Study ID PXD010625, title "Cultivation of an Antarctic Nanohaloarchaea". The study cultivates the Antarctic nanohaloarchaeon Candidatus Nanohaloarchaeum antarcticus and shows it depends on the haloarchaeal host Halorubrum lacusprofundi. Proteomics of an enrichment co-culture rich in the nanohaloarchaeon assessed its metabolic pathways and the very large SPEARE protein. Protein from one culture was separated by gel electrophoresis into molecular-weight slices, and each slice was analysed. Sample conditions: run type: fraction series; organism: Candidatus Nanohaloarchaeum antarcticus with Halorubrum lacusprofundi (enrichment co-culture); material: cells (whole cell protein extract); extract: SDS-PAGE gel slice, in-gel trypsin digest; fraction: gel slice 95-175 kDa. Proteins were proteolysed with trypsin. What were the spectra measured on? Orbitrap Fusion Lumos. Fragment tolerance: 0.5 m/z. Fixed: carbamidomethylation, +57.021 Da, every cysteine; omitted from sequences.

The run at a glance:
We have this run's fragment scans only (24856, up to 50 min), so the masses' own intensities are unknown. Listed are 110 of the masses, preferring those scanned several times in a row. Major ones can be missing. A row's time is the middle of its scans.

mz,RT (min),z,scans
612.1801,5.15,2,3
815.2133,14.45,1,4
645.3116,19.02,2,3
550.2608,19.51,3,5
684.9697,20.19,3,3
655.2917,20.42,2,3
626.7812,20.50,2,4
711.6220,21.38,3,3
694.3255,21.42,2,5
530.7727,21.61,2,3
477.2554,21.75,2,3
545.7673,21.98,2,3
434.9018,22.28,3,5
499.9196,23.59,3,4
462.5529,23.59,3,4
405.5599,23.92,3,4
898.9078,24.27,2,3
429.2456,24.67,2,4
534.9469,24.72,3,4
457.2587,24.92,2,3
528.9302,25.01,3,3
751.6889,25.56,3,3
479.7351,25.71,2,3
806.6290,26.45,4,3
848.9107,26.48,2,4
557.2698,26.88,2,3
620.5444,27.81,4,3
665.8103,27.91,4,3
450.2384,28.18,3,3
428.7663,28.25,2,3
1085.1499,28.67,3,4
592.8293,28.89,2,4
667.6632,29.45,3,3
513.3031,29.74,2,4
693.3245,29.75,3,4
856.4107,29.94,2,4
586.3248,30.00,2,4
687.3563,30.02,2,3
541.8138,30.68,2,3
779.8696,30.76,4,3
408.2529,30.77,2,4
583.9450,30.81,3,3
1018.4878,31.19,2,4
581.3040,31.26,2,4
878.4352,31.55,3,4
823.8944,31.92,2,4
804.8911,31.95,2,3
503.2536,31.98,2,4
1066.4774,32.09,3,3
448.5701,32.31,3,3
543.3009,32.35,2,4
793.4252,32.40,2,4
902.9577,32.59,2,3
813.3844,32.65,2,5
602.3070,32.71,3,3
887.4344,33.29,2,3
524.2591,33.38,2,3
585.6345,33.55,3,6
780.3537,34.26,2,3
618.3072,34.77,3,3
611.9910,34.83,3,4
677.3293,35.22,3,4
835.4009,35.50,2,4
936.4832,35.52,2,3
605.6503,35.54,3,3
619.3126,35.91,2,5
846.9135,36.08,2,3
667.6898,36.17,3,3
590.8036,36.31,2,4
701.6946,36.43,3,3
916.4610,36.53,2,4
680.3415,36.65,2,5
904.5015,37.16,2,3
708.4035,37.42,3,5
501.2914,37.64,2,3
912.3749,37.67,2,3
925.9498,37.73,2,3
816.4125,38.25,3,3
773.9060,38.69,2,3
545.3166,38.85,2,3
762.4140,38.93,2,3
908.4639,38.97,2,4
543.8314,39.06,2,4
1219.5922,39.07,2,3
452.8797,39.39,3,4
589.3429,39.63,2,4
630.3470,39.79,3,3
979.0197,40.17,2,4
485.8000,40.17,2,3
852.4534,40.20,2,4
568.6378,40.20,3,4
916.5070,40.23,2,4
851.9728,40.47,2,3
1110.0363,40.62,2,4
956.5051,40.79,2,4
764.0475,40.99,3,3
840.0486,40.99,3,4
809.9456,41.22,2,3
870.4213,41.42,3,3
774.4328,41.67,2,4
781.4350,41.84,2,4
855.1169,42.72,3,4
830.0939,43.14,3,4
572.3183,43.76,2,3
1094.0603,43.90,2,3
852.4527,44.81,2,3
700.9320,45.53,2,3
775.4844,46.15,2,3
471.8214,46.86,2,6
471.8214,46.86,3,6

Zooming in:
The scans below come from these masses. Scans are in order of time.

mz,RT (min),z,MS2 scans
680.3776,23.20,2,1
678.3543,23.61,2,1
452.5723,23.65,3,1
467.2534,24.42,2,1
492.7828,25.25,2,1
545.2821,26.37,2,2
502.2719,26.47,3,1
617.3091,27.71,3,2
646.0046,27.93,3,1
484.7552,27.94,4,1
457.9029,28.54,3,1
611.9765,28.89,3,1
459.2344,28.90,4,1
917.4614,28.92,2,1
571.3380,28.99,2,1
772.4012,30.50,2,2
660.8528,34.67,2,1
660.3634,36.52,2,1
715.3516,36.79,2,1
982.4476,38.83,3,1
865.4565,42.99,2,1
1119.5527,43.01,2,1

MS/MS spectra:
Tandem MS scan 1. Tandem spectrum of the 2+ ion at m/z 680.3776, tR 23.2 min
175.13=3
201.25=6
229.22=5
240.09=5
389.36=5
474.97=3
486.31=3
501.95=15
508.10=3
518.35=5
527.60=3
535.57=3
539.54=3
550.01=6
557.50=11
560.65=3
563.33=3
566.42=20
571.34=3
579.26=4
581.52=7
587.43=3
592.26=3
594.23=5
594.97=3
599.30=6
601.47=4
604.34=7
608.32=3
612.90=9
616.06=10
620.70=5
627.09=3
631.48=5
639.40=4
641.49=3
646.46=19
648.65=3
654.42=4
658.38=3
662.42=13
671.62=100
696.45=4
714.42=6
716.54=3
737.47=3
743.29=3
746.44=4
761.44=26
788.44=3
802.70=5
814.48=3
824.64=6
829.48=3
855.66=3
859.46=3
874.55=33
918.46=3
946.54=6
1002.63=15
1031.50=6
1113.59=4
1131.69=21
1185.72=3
Peak assignments: 175.13 -> y1 | 201.25 -> a2 | 229.22 -> b2 | 389.36 -> y3 | 486.31 -> b4 | 501.95 -> y8²⁺ | 518.35 -> y4 | 557.50 -> y9-H2O²⁺ | 566.42 -> y9²⁺ | 599.30 -> b5 | 616.06 -> y10²⁺ | 646.46 -> y5 | 671.62 -> precursor-H2O²⁺ | 696.45 -> b6-H2O | 714.42 -> b6 | 761.44 -> y6 | 814.48 -> a7 | 874.55 -> y7 | 1002.63 -> y8 | 1113.59 -> y9-H2O | 1131.69 -> y9 | 1185.72 -> b10
Top hit: EVEKLDKEITR, probability 99%

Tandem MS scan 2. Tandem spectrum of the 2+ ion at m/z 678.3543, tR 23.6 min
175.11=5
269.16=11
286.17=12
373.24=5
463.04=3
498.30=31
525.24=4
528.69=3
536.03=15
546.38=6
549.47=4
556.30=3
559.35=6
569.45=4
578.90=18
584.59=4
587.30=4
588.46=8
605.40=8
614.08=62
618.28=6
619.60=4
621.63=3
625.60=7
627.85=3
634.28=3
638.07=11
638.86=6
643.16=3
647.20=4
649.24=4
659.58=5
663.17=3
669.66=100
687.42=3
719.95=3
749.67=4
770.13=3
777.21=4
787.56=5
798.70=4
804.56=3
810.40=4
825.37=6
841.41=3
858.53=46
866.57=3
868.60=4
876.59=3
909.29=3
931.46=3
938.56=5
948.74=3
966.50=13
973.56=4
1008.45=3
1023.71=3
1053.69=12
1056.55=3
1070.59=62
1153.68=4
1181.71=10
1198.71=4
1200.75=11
Peak assignments: 175.11 -> y1 | 269.16 -> b2-NH3 | 286.17 -> b2 | 373.24 -> y3-NH3 | 498.30 -> b4 | 536.03 -> y10²⁺ | 546.38 -> y5 | 569.45 -> b5 | 614.08 -> y11²⁺ | 669.66 -> precursor-H2O²⁺ | 787.56 -> y7 | 810.40 -> b7 | 858.53 -> y8 | 938.56 -> a9 | 966.50 -> b9 | 973.56 -> y9 | 1053.69 -> b10 | 1070.59 -> y10 | 1153.68 -> a11 | 1181.71 -> b11
Top hit: ERPDALQGVSQR, probability 99%

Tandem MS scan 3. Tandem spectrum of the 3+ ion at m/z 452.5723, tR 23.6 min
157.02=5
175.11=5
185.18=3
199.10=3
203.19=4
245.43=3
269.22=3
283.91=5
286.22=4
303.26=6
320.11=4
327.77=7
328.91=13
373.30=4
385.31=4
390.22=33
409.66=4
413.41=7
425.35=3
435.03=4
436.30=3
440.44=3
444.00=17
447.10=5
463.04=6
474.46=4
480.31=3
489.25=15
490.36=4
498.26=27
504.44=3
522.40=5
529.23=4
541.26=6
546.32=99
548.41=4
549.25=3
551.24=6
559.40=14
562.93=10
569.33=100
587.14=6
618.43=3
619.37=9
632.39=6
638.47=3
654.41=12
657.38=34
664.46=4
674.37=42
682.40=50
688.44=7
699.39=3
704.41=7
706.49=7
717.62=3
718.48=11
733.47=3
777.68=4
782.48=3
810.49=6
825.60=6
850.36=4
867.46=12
Same neutral mass as scan 2, in a different charge state and at about the same time. Recurring here: scan 2's b4, b5, b7, y1 and y5.
Peak assignments: 175.11 -> y1 | 303.26 -> y2 | 328.91 -> y6-H2O²⁺ | 390.22 -> y3 | 489.25 -> y4 | 490.36 -> y4 M+1 | 498.26 -> b4 | 546.32 -> y5 | 551.24 -> b5-H2O | 569.33 -> b5 | 654.41 -> a6 | 657.38 -> y6-NH3 | 674.37 -> y6 | 682.40 -> b6 | 810.49 -> b7 | 867.46 -> b8
Top hit: ERPDALQGVSQR, probability 99%

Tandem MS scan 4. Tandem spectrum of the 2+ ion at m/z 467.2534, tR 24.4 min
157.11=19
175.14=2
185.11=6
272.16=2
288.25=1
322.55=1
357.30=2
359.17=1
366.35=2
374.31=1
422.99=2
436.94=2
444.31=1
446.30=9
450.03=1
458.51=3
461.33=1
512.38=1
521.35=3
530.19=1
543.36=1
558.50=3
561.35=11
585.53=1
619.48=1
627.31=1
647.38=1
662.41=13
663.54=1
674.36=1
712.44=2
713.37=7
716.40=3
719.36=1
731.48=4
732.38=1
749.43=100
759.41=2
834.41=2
Peak assignments: 157.11 -> a2 or y1-H2O | 175.14 -> y1 | 185.11 -> b2 | 366.35 -> y7-H2O²⁺ | 446.30 -> y4 | 458.51 -> precursor-H2O²⁺ | 561.35 -> y5 | 662.41 -> y6 | 663.54 -> y6 M+1 | 749.43 -> y7 | 759.41 -> b8
Top hit: AISTDSALR, probability 99%

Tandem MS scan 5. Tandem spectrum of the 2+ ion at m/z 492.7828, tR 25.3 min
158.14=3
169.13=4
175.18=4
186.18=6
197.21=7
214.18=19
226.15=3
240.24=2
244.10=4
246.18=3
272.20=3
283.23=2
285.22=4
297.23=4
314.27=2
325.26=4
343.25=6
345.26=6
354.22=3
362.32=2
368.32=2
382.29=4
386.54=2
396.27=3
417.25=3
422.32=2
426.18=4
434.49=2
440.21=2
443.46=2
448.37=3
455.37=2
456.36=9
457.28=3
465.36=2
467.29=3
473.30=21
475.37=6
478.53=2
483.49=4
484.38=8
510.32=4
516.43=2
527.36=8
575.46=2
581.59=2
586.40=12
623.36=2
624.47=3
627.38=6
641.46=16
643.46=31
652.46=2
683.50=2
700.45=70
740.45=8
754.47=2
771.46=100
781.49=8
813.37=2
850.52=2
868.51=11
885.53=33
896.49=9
Peak assignments: 158.14 -> y1-NH3 | 175.18 -> y1 | 186.18 -> a2 | 197.21 -> b2-NH3 | 214.18 -> b2 | 246.18 -> y2 | 285.22 -> b3 | 314.27 -> a4 | 325.26 -> b4-NH3 | 345.26 -> y3 | 382.29 -> b5-NH3 | 455.37 -> y4-H2O | 456.36 -> y4-NH3 | 457.28 -> y4-NH3 M+1 | 473.30 -> y4 | 586.40 -> y5 | 623.36 -> b7-NH3 | 643.46 -> y6 | 700.45 -> y7 | 771.46 -> y8 | 868.51 -> y9-NH3 | 885.53 -> y9
Top hit: VNAGGLQVAR, probability 99%

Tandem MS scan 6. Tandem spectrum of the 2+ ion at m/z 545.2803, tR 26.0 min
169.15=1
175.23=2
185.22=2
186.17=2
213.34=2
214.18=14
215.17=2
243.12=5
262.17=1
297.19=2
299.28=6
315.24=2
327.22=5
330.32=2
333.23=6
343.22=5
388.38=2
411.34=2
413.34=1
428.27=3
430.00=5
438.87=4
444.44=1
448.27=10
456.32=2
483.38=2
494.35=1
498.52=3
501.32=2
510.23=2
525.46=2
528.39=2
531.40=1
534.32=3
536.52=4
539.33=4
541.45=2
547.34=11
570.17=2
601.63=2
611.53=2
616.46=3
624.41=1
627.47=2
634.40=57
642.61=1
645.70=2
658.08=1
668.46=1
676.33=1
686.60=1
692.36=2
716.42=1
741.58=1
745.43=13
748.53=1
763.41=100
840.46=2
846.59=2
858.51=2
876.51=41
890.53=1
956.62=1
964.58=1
Peak assignments: 214.18 -> b3 | 299.28 -> a4 | 315.24 -> y3-H2O | 327.22 -> b4 | 333.23 -> y3 | 428.27 -> a5 | 438.87 -> y8²⁺ | 448.27 -> y4 | 456.32 -> b5 | 525.46 -> b6-H2O | 536.52 -> precursor-H2O²⁺ | 547.34 -> y5 | 616.46 -> y6-H2O | 634.40 -> y6 | 745.43 -> y7-H2O | 763.41 -> y7 | 876.51 -> y8
Top hit: GGVIESVDASR, probability 99%

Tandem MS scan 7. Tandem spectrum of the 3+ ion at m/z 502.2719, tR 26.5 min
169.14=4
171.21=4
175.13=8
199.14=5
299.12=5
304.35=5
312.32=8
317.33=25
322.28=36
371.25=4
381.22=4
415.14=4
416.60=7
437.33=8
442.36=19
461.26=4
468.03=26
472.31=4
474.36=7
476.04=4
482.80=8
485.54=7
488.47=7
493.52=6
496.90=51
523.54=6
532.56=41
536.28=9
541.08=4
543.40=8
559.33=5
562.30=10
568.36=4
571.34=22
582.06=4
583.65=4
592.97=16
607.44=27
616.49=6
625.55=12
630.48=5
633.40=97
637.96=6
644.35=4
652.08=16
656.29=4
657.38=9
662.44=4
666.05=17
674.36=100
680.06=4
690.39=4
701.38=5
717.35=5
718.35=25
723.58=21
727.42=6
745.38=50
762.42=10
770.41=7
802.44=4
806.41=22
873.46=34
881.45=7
Peak assignments: 175.13 -> y1 | 312.32 -> y7³⁺ | 371.25 -> y3 | 442.36 -> b4 | 468.03 -> y7²⁺ | 532.56 -> y8²⁺ | 571.34 -> b5 | 607.44 -> y5-NH3 or b10-H2O²⁺ | 625.55 -> y10²⁺ | 666.05 -> b11²⁺ or y11-H2O²⁺ | 718.35 -> b6 | 881.45 -> b7
Top hit: RVADEFYPRPVR, probability 99%

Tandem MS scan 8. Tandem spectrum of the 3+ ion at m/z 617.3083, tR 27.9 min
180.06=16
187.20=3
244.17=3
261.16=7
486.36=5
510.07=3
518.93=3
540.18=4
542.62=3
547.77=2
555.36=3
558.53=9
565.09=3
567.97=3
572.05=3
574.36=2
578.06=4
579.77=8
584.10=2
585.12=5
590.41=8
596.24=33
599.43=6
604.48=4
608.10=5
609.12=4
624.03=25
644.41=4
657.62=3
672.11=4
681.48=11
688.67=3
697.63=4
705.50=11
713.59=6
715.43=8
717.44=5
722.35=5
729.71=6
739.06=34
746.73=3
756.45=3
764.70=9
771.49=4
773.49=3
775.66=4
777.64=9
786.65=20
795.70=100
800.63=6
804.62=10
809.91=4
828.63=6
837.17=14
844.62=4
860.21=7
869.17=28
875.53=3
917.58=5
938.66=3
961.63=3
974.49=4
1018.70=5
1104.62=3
Peak assignments: 261.16 -> b2 | 486.36 -> y4 | 518.93 -> b8²⁺ | 579.77 -> y15³⁺ | 624.03 -> y11²⁺ | 644.41 -> y6 | 681.48 -> y12²⁺ | 715.43 -> y7 | 739.06 -> y13²⁺ | 786.65 -> y14-H2O²⁺ | 795.70 -> y14²⁺ | 869.17 -> y15²⁺ | 961.63 -> y9
Top hit: LM[Oxidation]LDDERFVAGTHTTK, probability 99%

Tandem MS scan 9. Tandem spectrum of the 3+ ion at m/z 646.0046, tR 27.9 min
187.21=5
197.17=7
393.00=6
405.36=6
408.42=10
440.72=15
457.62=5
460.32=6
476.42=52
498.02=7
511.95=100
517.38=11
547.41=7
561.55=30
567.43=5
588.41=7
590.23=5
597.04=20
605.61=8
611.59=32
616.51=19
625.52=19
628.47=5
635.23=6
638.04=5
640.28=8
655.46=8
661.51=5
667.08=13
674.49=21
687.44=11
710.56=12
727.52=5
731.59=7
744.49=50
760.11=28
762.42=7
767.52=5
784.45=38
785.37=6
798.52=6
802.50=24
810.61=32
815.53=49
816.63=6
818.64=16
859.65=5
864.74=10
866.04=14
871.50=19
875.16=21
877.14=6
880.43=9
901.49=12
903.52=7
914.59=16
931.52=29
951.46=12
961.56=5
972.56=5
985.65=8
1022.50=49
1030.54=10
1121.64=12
Peak assignments: 187.21 -> y2-NH3 | 405.36 -> b7²⁺ | 408.42 -> y9²⁺ | 440.72 -> b8²⁺ | 476.42 -> b9²⁺ | 511.95 -> b10²⁺ | 517.38 -> y5 | 561.55 -> b11²⁺ | 597.04 -> b12²⁺ | 616.51 -> y6 or b13-H2O²⁺ | 625.52 -> b13²⁺ | 687.44 -> y7 | 710.56 -> b15²⁺ | 727.52 -> y8-NH3 | 744.49 -> y8 | 815.53 -> y9 | 816.63 -> y9 M+1 | 864.74 -> y18²⁺ | 880.43 -> b8 | 914.59 -> y10 | 951.46 -> b9 | 985.65 -> y11 | 1022.50 -> b10 | 1121.64 -> b11
Top hit: AHDDRDVAAAVAGAVANKGK, probability 99%

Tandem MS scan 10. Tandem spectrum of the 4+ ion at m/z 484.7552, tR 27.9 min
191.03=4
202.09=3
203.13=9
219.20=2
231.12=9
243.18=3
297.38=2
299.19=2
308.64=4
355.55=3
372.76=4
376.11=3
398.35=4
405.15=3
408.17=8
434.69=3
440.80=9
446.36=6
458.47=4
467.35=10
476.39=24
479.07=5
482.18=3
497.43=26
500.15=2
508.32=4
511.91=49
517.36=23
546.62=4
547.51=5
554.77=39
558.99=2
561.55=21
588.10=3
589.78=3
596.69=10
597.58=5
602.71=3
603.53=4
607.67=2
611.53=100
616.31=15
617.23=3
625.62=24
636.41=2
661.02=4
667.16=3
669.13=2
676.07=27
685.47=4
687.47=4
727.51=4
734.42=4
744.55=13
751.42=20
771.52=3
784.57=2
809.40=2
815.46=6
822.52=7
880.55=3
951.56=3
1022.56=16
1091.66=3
The same neutral mass as scan 9, in a different charge state and at about the same time. Recurring here: scan 9's b10, b10²⁺, b11²⁺, b13²⁺, y5, y7, y8 and y9.
Peak assignments: 372.76 -> y8²⁺ | 440.80 -> b8²⁺ | 446.36 -> y4 | 476.39 -> b9²⁺ | 511.91 -> b10²⁺ | 517.36 -> y5 | 561.55 -> b11²⁺ | 616.31 -> y6 or b13-H2O²⁺ | 625.62 -> b13²⁺ | 661.02 -> b14²⁺ | 687.47 -> y7 | 727.51 -> y8-NH3 | 744.55 -> y8 | 809.40 -> b7 | 815.46 -> y9 | 880.55 -> b8 | 951.56 -> b9 | 1022.56 -> b10
Top hit: AHDDRDVAAAVAGAVANKGK, probability 99%

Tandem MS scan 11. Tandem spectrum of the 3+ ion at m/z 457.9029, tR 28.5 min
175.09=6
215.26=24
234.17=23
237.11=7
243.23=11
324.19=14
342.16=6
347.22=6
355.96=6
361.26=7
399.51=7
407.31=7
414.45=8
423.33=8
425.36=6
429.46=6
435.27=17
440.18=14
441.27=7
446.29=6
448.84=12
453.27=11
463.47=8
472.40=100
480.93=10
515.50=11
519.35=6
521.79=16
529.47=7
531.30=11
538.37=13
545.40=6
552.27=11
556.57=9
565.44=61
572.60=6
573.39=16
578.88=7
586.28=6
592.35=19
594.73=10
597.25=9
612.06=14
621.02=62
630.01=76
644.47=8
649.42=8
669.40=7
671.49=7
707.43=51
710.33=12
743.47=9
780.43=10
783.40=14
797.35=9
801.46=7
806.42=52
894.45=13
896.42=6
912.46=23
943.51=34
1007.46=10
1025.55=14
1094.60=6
Peak assignments: 215.26 -> a2 or b4²⁺ | 234.17 -> y2 | 243.23 -> b2 | 324.19 -> b6-H2O²⁺ | 347.22 -> y3 | 463.47 -> y8-H2O²⁺ | 472.40 -> y8²⁺ | 521.79 -> y9²⁺ | 538.37 -> a5 | 565.44 -> y10²⁺ | 592.35 -> y5 | 621.02 -> y11-H2O²⁺ | 630.01 -> y11²⁺ | 707.43 -> y6 | 780.43 -> b7 | 806.42 -> y7 | 943.51 -> y8 | 1007.46 -> b9-H2O | 1025.55 -> b9
Top hit: LESVHVDMNISK, probability 99%

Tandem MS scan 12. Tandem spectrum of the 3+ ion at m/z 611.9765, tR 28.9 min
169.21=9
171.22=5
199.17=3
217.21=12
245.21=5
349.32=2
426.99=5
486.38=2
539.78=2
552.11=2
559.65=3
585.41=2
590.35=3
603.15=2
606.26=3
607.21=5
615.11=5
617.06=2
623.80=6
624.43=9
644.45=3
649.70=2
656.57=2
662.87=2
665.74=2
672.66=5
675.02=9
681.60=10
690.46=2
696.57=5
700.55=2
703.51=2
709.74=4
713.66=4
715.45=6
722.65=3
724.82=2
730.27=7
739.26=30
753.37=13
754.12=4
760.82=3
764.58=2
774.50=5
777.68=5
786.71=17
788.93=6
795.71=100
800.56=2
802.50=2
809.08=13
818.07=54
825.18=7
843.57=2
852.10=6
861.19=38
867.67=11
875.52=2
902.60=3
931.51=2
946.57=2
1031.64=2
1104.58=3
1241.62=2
Against scan 8, this peptide measures about 16.00 Da lighter. Shared peaks include scan 8's y6, y7, y11²⁺, y12²⁺, y13²⁺ and y14²⁺. Moved by the same mass, divided by the ion's charge: scan 8's b2 to 245.21, y15²⁺ to 861.19.
Peak assignments: 217.21 -> a2 | 245.21 -> b2 | 559.65 -> y10²⁺ | 623.80 -> y11²⁺ | 624.43 -> b11²⁺ | 644.45 -> y6 | 675.02 -> b12²⁺ | 681.60 -> y12²⁺ | 715.45 -> y7 | 739.26 -> y13²⁺ | 786.71 -> y14-H2O²⁺ or y14-NH3²⁺ | 795.71 -> y14²⁺ | 861.19 -> y15²⁺
Top hit: LMLDDERFVAGTHTTK, probability 99%

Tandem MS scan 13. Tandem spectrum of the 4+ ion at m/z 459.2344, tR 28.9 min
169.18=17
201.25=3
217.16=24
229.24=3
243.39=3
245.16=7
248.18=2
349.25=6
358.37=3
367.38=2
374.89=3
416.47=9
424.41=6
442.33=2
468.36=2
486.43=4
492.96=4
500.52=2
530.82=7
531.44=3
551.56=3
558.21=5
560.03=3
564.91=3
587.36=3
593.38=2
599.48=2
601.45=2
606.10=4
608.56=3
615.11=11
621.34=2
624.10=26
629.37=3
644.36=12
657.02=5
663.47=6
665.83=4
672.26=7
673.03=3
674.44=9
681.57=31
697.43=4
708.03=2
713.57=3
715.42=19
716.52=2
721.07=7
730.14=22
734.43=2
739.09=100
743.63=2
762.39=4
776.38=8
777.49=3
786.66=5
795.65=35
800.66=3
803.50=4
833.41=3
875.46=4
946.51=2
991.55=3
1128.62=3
Same neutral mass as scan 12, in a different charge state and at about the same time. The peaks in common include scan 12's b2, y6, y7, y11²⁺, y12²⁺, y13²⁺ and y14²⁺.
Peak assignments: 217.16 -> a2 | 245.16 -> b2 | 248.18 -> y2 | 349.25 -> y3 | 416.47 -> y11³⁺ | 468.36 -> y4-H2O | 486.43 -> y4 | 587.36 -> y5 | 615.11 -> y11-H2O²⁺ or b11-H2O²⁺ | 624.10 -> y11²⁺ | 644.36 -> y6 | 681.57 -> y12²⁺ | 697.43 -> y7-H2O | 715.42 -> y7 | 716.52 -> y7 M+1 | 730.14 -> y13-H2O²⁺ | 739.09 -> y13²⁺ | 795.65 -> y14²⁺
Top hit: LMLDDERFVAGTHTTK, probability 99%

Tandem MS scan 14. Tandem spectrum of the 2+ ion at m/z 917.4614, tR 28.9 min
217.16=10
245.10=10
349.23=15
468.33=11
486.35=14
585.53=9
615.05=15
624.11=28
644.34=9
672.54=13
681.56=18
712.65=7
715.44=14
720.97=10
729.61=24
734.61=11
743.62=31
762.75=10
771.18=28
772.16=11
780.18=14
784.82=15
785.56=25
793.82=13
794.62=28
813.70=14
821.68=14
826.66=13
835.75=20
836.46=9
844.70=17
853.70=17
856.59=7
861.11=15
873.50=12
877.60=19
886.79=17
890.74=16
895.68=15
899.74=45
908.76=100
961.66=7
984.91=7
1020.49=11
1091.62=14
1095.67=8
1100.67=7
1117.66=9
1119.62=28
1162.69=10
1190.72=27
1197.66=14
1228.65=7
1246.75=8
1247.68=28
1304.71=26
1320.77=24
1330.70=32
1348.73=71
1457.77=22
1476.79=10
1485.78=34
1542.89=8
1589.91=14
Same neutral mass as scan 13, at another charge and at about the same time. Shared peaks include scan 13's b2, y3, y4, y6, y7, y11²⁺ and y12²⁺.
Peak assignments: 217.16 -> a2 | 245.10 -> b2 | 349.23 -> y3 | 468.33 -> y4-H2O | 486.35 -> y4 | 624.11 -> y11²⁺ | 644.34 -> y6 | 672.54 -> y12-H2O²⁺ | 681.56 -> y12²⁺ | 715.44 -> y7 | 743.62 -> b13²⁺ | 844.70 -> b15²⁺ | 856.59 -> b7-NH3 | 861.11 -> y15²⁺ | 873.50 -> b7 | 908.76 -> precursor-H2O²⁺ | 961.66 -> y9 | 1020.49 -> b8 | 1091.62 -> a9 | 1100.67 -> y10-NH3 | 1117.66 -> y10 | 1119.62 -> b9 | 1162.69 -> a10 | 1190.72 -> b10 | 1228.65 -> y11-H2O | 1246.75 -> y11 | 1247.68 -> b11 | 1330.70 -> b12-H2O | 1348.73 -> b12 | 1457.77 -> a13 | 1476.79 -> y13 | 1485.78 -> b13 | 1589.91 -> y14
Top hit: LMLDDERFVAGTHTTK, probability 99%

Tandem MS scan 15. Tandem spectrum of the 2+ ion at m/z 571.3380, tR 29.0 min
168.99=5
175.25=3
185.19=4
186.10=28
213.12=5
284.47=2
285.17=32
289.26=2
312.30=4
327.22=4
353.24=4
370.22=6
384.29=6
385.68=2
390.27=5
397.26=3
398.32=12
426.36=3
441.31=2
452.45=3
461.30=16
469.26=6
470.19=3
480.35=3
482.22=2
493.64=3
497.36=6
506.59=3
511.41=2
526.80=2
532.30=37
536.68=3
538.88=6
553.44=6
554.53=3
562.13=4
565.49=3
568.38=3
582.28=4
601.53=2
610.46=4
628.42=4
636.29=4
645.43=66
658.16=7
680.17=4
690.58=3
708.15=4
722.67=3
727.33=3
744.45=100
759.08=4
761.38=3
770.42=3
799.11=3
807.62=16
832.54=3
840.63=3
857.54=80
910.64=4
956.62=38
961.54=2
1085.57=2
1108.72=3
Peak assignments: 168.99 -> b2-NH3 | 175.25 -> y1 | 186.10 -> b2 | 285.17 -> b3 | 289.26 -> y2 | 370.22 -> a4 | 390.27 -> y3 | 398.32 -> b4 | 461.30 -> y4 | 480.35 -> b5-NH3 | 497.36 -> b5 | 532.30 -> y5 | 610.46 -> b6 | 628.42 -> y6-NH3 | 645.43 -> y6 | 744.45 -> y7 | 857.54 -> y8 | 956.62 -> y9
Top hit: GQVIVIAATNR, probability 99%

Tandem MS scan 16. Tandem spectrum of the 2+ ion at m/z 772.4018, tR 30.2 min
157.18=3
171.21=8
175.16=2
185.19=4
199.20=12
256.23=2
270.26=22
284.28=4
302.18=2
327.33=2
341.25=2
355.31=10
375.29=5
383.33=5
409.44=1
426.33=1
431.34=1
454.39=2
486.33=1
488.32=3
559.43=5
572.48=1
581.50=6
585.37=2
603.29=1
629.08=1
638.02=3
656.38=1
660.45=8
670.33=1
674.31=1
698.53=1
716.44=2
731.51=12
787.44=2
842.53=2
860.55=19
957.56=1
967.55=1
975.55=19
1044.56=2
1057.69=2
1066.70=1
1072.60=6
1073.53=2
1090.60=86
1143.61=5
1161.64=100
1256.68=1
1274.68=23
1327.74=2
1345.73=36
Peak assignments: 157.18 -> y1-H2O | 171.21 -> a2 | 175.16 -> y1 | 199.20 -> b2 | 270.26 -> b3 | 355.31 -> a4 | 375.29 -> y3 | 383.33 -> b4 | 454.39 -> b5 | 488.32 -> y4 | 559.43 -> y5 | 581.50 -> y11²⁺ | 638.02 -> y12²⁺ | 660.45 -> y6 | 731.51 -> y7 | 842.53 -> y8-H2O | 860.55 -> y8 | 967.55 -> b10-H2O | 975.55 -> y9 | 1072.60 -> y10-H2O | 1090.60 -> y10 | 1143.61 -> y11-H2O | 1161.64 -> y11 | 1274.68 -> y12 | 1327.74 -> y13-H2O | 1345.73 -> y13
Top hit: VVALAN[Deamidated]DEATAIAER, probability 99%

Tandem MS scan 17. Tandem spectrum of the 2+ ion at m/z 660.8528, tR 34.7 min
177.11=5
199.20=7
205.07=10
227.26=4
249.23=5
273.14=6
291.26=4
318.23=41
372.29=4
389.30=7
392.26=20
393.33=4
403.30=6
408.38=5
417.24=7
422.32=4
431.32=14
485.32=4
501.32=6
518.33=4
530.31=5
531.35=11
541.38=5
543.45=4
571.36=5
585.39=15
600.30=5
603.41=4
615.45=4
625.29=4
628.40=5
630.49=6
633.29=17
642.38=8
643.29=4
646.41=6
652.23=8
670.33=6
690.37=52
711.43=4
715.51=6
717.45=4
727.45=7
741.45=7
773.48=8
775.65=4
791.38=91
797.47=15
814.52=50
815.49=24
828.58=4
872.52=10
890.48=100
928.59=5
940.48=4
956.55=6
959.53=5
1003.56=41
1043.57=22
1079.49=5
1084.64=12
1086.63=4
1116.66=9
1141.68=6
Peak assignments: 177.11 -> a2 | 205.07 -> b2 | 273.14 -> y3-H2O | 291.26 -> y3 | 318.23 -> b3 | 403.30 -> a4 | 422.32 -> y4 | 431.32 -> b4 | 518.33 -> y5-H2O | 530.31 -> b5 | 603.41 -> a6 | 633.29 -> y6 | 670.33 -> b7-H2O | 690.37 -> y7 | 773.48 -> y8-H2O | 791.38 -> y8 | 872.52 -> y9-H2O | 890.48 -> y9 | 1003.56 -> y10 | 1116.66 -> y11
Top hit: GFLIVTGPNMSGK, probability 99%

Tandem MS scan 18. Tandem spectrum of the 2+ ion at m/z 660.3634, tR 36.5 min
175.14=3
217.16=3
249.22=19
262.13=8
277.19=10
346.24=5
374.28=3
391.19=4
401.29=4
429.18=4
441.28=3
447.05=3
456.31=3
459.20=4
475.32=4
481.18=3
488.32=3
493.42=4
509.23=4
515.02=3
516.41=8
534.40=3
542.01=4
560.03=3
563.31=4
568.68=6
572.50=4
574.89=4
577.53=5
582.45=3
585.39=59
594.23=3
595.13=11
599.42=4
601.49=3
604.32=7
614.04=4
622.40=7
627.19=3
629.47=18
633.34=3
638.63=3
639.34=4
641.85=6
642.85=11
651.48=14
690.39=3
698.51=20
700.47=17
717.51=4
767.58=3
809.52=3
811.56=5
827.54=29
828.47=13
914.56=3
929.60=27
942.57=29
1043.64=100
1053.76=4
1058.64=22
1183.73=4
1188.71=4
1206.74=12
Peak assignments: 175.14 -> y1 | 249.22 -> a2 | 262.13 -> y2 | 277.19 -> b2 | 475.32 -> b4-H2O | 488.32 -> y4 | 493.42 -> b4 | 585.39 -> y5 | 595.13 -> y10-H2O²⁺ | 604.32 -> b5-H2O | 622.40 -> b5 | 651.48 -> precursor-H2O²⁺ | 698.51 -> y6 | 717.51 -> b6-H2O | 809.52 -> y7-H2O | 827.54 -> y7 | 828.47 -> y7 M+1 | 942.57 -> y8 | 1043.64 -> y9 | 1058.64 -> b9 | 1188.71 -> y10-H2O | 1206.74 -> y10
Top hit: LYTDEIPLLSR, probability 99%

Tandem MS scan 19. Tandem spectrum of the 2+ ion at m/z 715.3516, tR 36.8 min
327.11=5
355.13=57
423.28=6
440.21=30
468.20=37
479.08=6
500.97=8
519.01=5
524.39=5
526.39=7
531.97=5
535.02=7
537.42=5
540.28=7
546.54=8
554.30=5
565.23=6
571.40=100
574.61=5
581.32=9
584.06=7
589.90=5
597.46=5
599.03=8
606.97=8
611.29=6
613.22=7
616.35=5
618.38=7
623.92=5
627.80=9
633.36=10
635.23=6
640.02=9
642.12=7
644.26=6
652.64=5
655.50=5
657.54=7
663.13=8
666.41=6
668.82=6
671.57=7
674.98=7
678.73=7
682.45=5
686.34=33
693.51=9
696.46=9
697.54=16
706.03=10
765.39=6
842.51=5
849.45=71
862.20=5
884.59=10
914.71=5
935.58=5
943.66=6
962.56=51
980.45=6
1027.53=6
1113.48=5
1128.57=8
Peak assignments: 327.11 -> a3 | 355.13 -> b3 | 440.21 -> a4 | 468.20 -> b4 | 554.30 -> y5-NH3 | 571.40 -> y5 | 581.32 -> b5 | 686.34 -> y6 | 849.45 -> y7 | 962.56 -> y8
Top hit: [Gln->pyro-Glu]-QENLLYDPEIGR, probability 90%

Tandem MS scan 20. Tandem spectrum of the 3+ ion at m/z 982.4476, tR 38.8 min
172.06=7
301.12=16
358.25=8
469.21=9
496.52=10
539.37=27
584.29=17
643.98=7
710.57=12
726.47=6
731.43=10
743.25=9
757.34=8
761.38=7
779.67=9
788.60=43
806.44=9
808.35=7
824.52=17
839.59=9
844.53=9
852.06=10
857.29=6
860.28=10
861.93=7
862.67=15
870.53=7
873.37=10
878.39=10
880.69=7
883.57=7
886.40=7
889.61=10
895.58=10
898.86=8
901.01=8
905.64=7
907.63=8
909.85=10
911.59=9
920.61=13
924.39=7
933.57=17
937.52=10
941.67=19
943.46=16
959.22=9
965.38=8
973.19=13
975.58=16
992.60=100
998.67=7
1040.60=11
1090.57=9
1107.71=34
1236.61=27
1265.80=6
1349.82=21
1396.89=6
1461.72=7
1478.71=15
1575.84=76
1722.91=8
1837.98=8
Peak assignments: none
Top hit: not identified

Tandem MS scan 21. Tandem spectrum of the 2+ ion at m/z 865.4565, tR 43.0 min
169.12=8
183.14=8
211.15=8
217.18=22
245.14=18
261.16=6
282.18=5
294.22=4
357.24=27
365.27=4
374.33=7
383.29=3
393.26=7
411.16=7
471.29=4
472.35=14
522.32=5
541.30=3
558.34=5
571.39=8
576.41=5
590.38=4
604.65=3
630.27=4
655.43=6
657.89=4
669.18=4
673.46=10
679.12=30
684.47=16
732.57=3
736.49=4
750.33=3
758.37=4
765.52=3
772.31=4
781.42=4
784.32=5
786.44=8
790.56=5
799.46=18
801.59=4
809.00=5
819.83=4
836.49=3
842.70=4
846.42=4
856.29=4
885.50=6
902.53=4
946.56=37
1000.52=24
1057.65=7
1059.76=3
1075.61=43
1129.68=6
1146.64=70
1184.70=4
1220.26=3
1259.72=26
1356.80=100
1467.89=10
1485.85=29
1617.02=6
Peak assignments: 217.18 -> a2 | 245.14 -> b2 | 357.24 -> y3 | 374.33 -> b3 | 471.29 -> b4 | 472.35 -> y4 | 571.39 -> y5 | 655.43 -> b6 | 679.12 -> y12²⁺ | 684.47 -> y6 | 781.42 -> y7-H2O | 784.32 -> b7 | 799.46 -> y7 | 809.00 -> y14²⁺ | 946.56 -> y8 | 1057.65 -> y9-H2O | 1075.61 -> y9 | 1129.68 -> y10-NH3 | 1146.64 -> y10 | 1259.72 -> y11 | 1356.80 -> y12 | 1467.89 -> y13-H2O | 1485.85 -> y13
Top hit: IMEPLAEFDLVDPLK, probability 99%

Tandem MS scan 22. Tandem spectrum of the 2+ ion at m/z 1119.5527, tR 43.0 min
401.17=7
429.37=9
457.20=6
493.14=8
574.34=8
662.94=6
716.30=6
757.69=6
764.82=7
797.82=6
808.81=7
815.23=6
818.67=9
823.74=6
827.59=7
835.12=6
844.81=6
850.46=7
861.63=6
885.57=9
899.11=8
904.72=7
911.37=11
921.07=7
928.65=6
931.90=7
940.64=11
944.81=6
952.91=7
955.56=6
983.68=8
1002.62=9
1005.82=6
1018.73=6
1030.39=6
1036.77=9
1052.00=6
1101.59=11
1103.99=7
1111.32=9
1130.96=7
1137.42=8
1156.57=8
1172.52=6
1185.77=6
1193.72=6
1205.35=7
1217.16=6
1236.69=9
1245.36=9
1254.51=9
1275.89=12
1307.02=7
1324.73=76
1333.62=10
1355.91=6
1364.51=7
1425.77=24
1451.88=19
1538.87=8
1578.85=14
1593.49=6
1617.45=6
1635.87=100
Peak assignments: 429.37 -> y4-NH3 | 574.34 -> a5 | 662.94 -> y12²⁺ | 818.67 -> y15²⁺ | 885.57 -> a8 | 928.65 -> y17²⁺ | 940.64 -> y8 | 1036.77 -> y19-H2O²⁺ | 1156.57 -> y10 | 1324.73 -> y12 | 1425.77 -> y13 | 1538.87 -> y14 | 1635.87 -> y15
Top hit: FYAGYPITPATDVMTYLTGR via the M+1 peak, probability 90%

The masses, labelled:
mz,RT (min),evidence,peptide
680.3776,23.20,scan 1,EVEKLDKEITR
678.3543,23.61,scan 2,ERPDALQGVSQR
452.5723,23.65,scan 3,ERPDALQGVSQR
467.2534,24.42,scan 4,AISTDSALR
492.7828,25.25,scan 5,VNAGGLQVAR
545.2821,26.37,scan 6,GGVIESVDASR
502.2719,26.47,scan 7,RVADEFYPRPVR
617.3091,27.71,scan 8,LM[Oxidation]LDDERFVAGTHTTK
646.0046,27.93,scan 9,AHDDRDVAAAVAGAVANKGK
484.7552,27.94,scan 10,AHDDRDVAAAVAGAVANKGK
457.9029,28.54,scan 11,LESVHVDMNISK
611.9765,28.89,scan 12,LMLDDERFVAGTHTTK
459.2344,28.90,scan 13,LMLDDERFVAGTHTTK
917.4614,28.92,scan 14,LMLDDERFVAGTHTTK
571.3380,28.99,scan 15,GQVIVIAATNR
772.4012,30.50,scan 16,VVALAN[Deamidated]DEATAIAER
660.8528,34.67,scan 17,GFLIVTGPNMSGK
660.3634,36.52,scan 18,LYTDEIPLLSR
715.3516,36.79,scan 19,[Gln->pyro-Glu]-QENLLYDPEIGR
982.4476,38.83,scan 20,unknown
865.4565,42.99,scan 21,IMEPLAEFDLVDPLK
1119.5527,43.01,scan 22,FYAGYPITPATDVMTYLTGR via the M+1 peak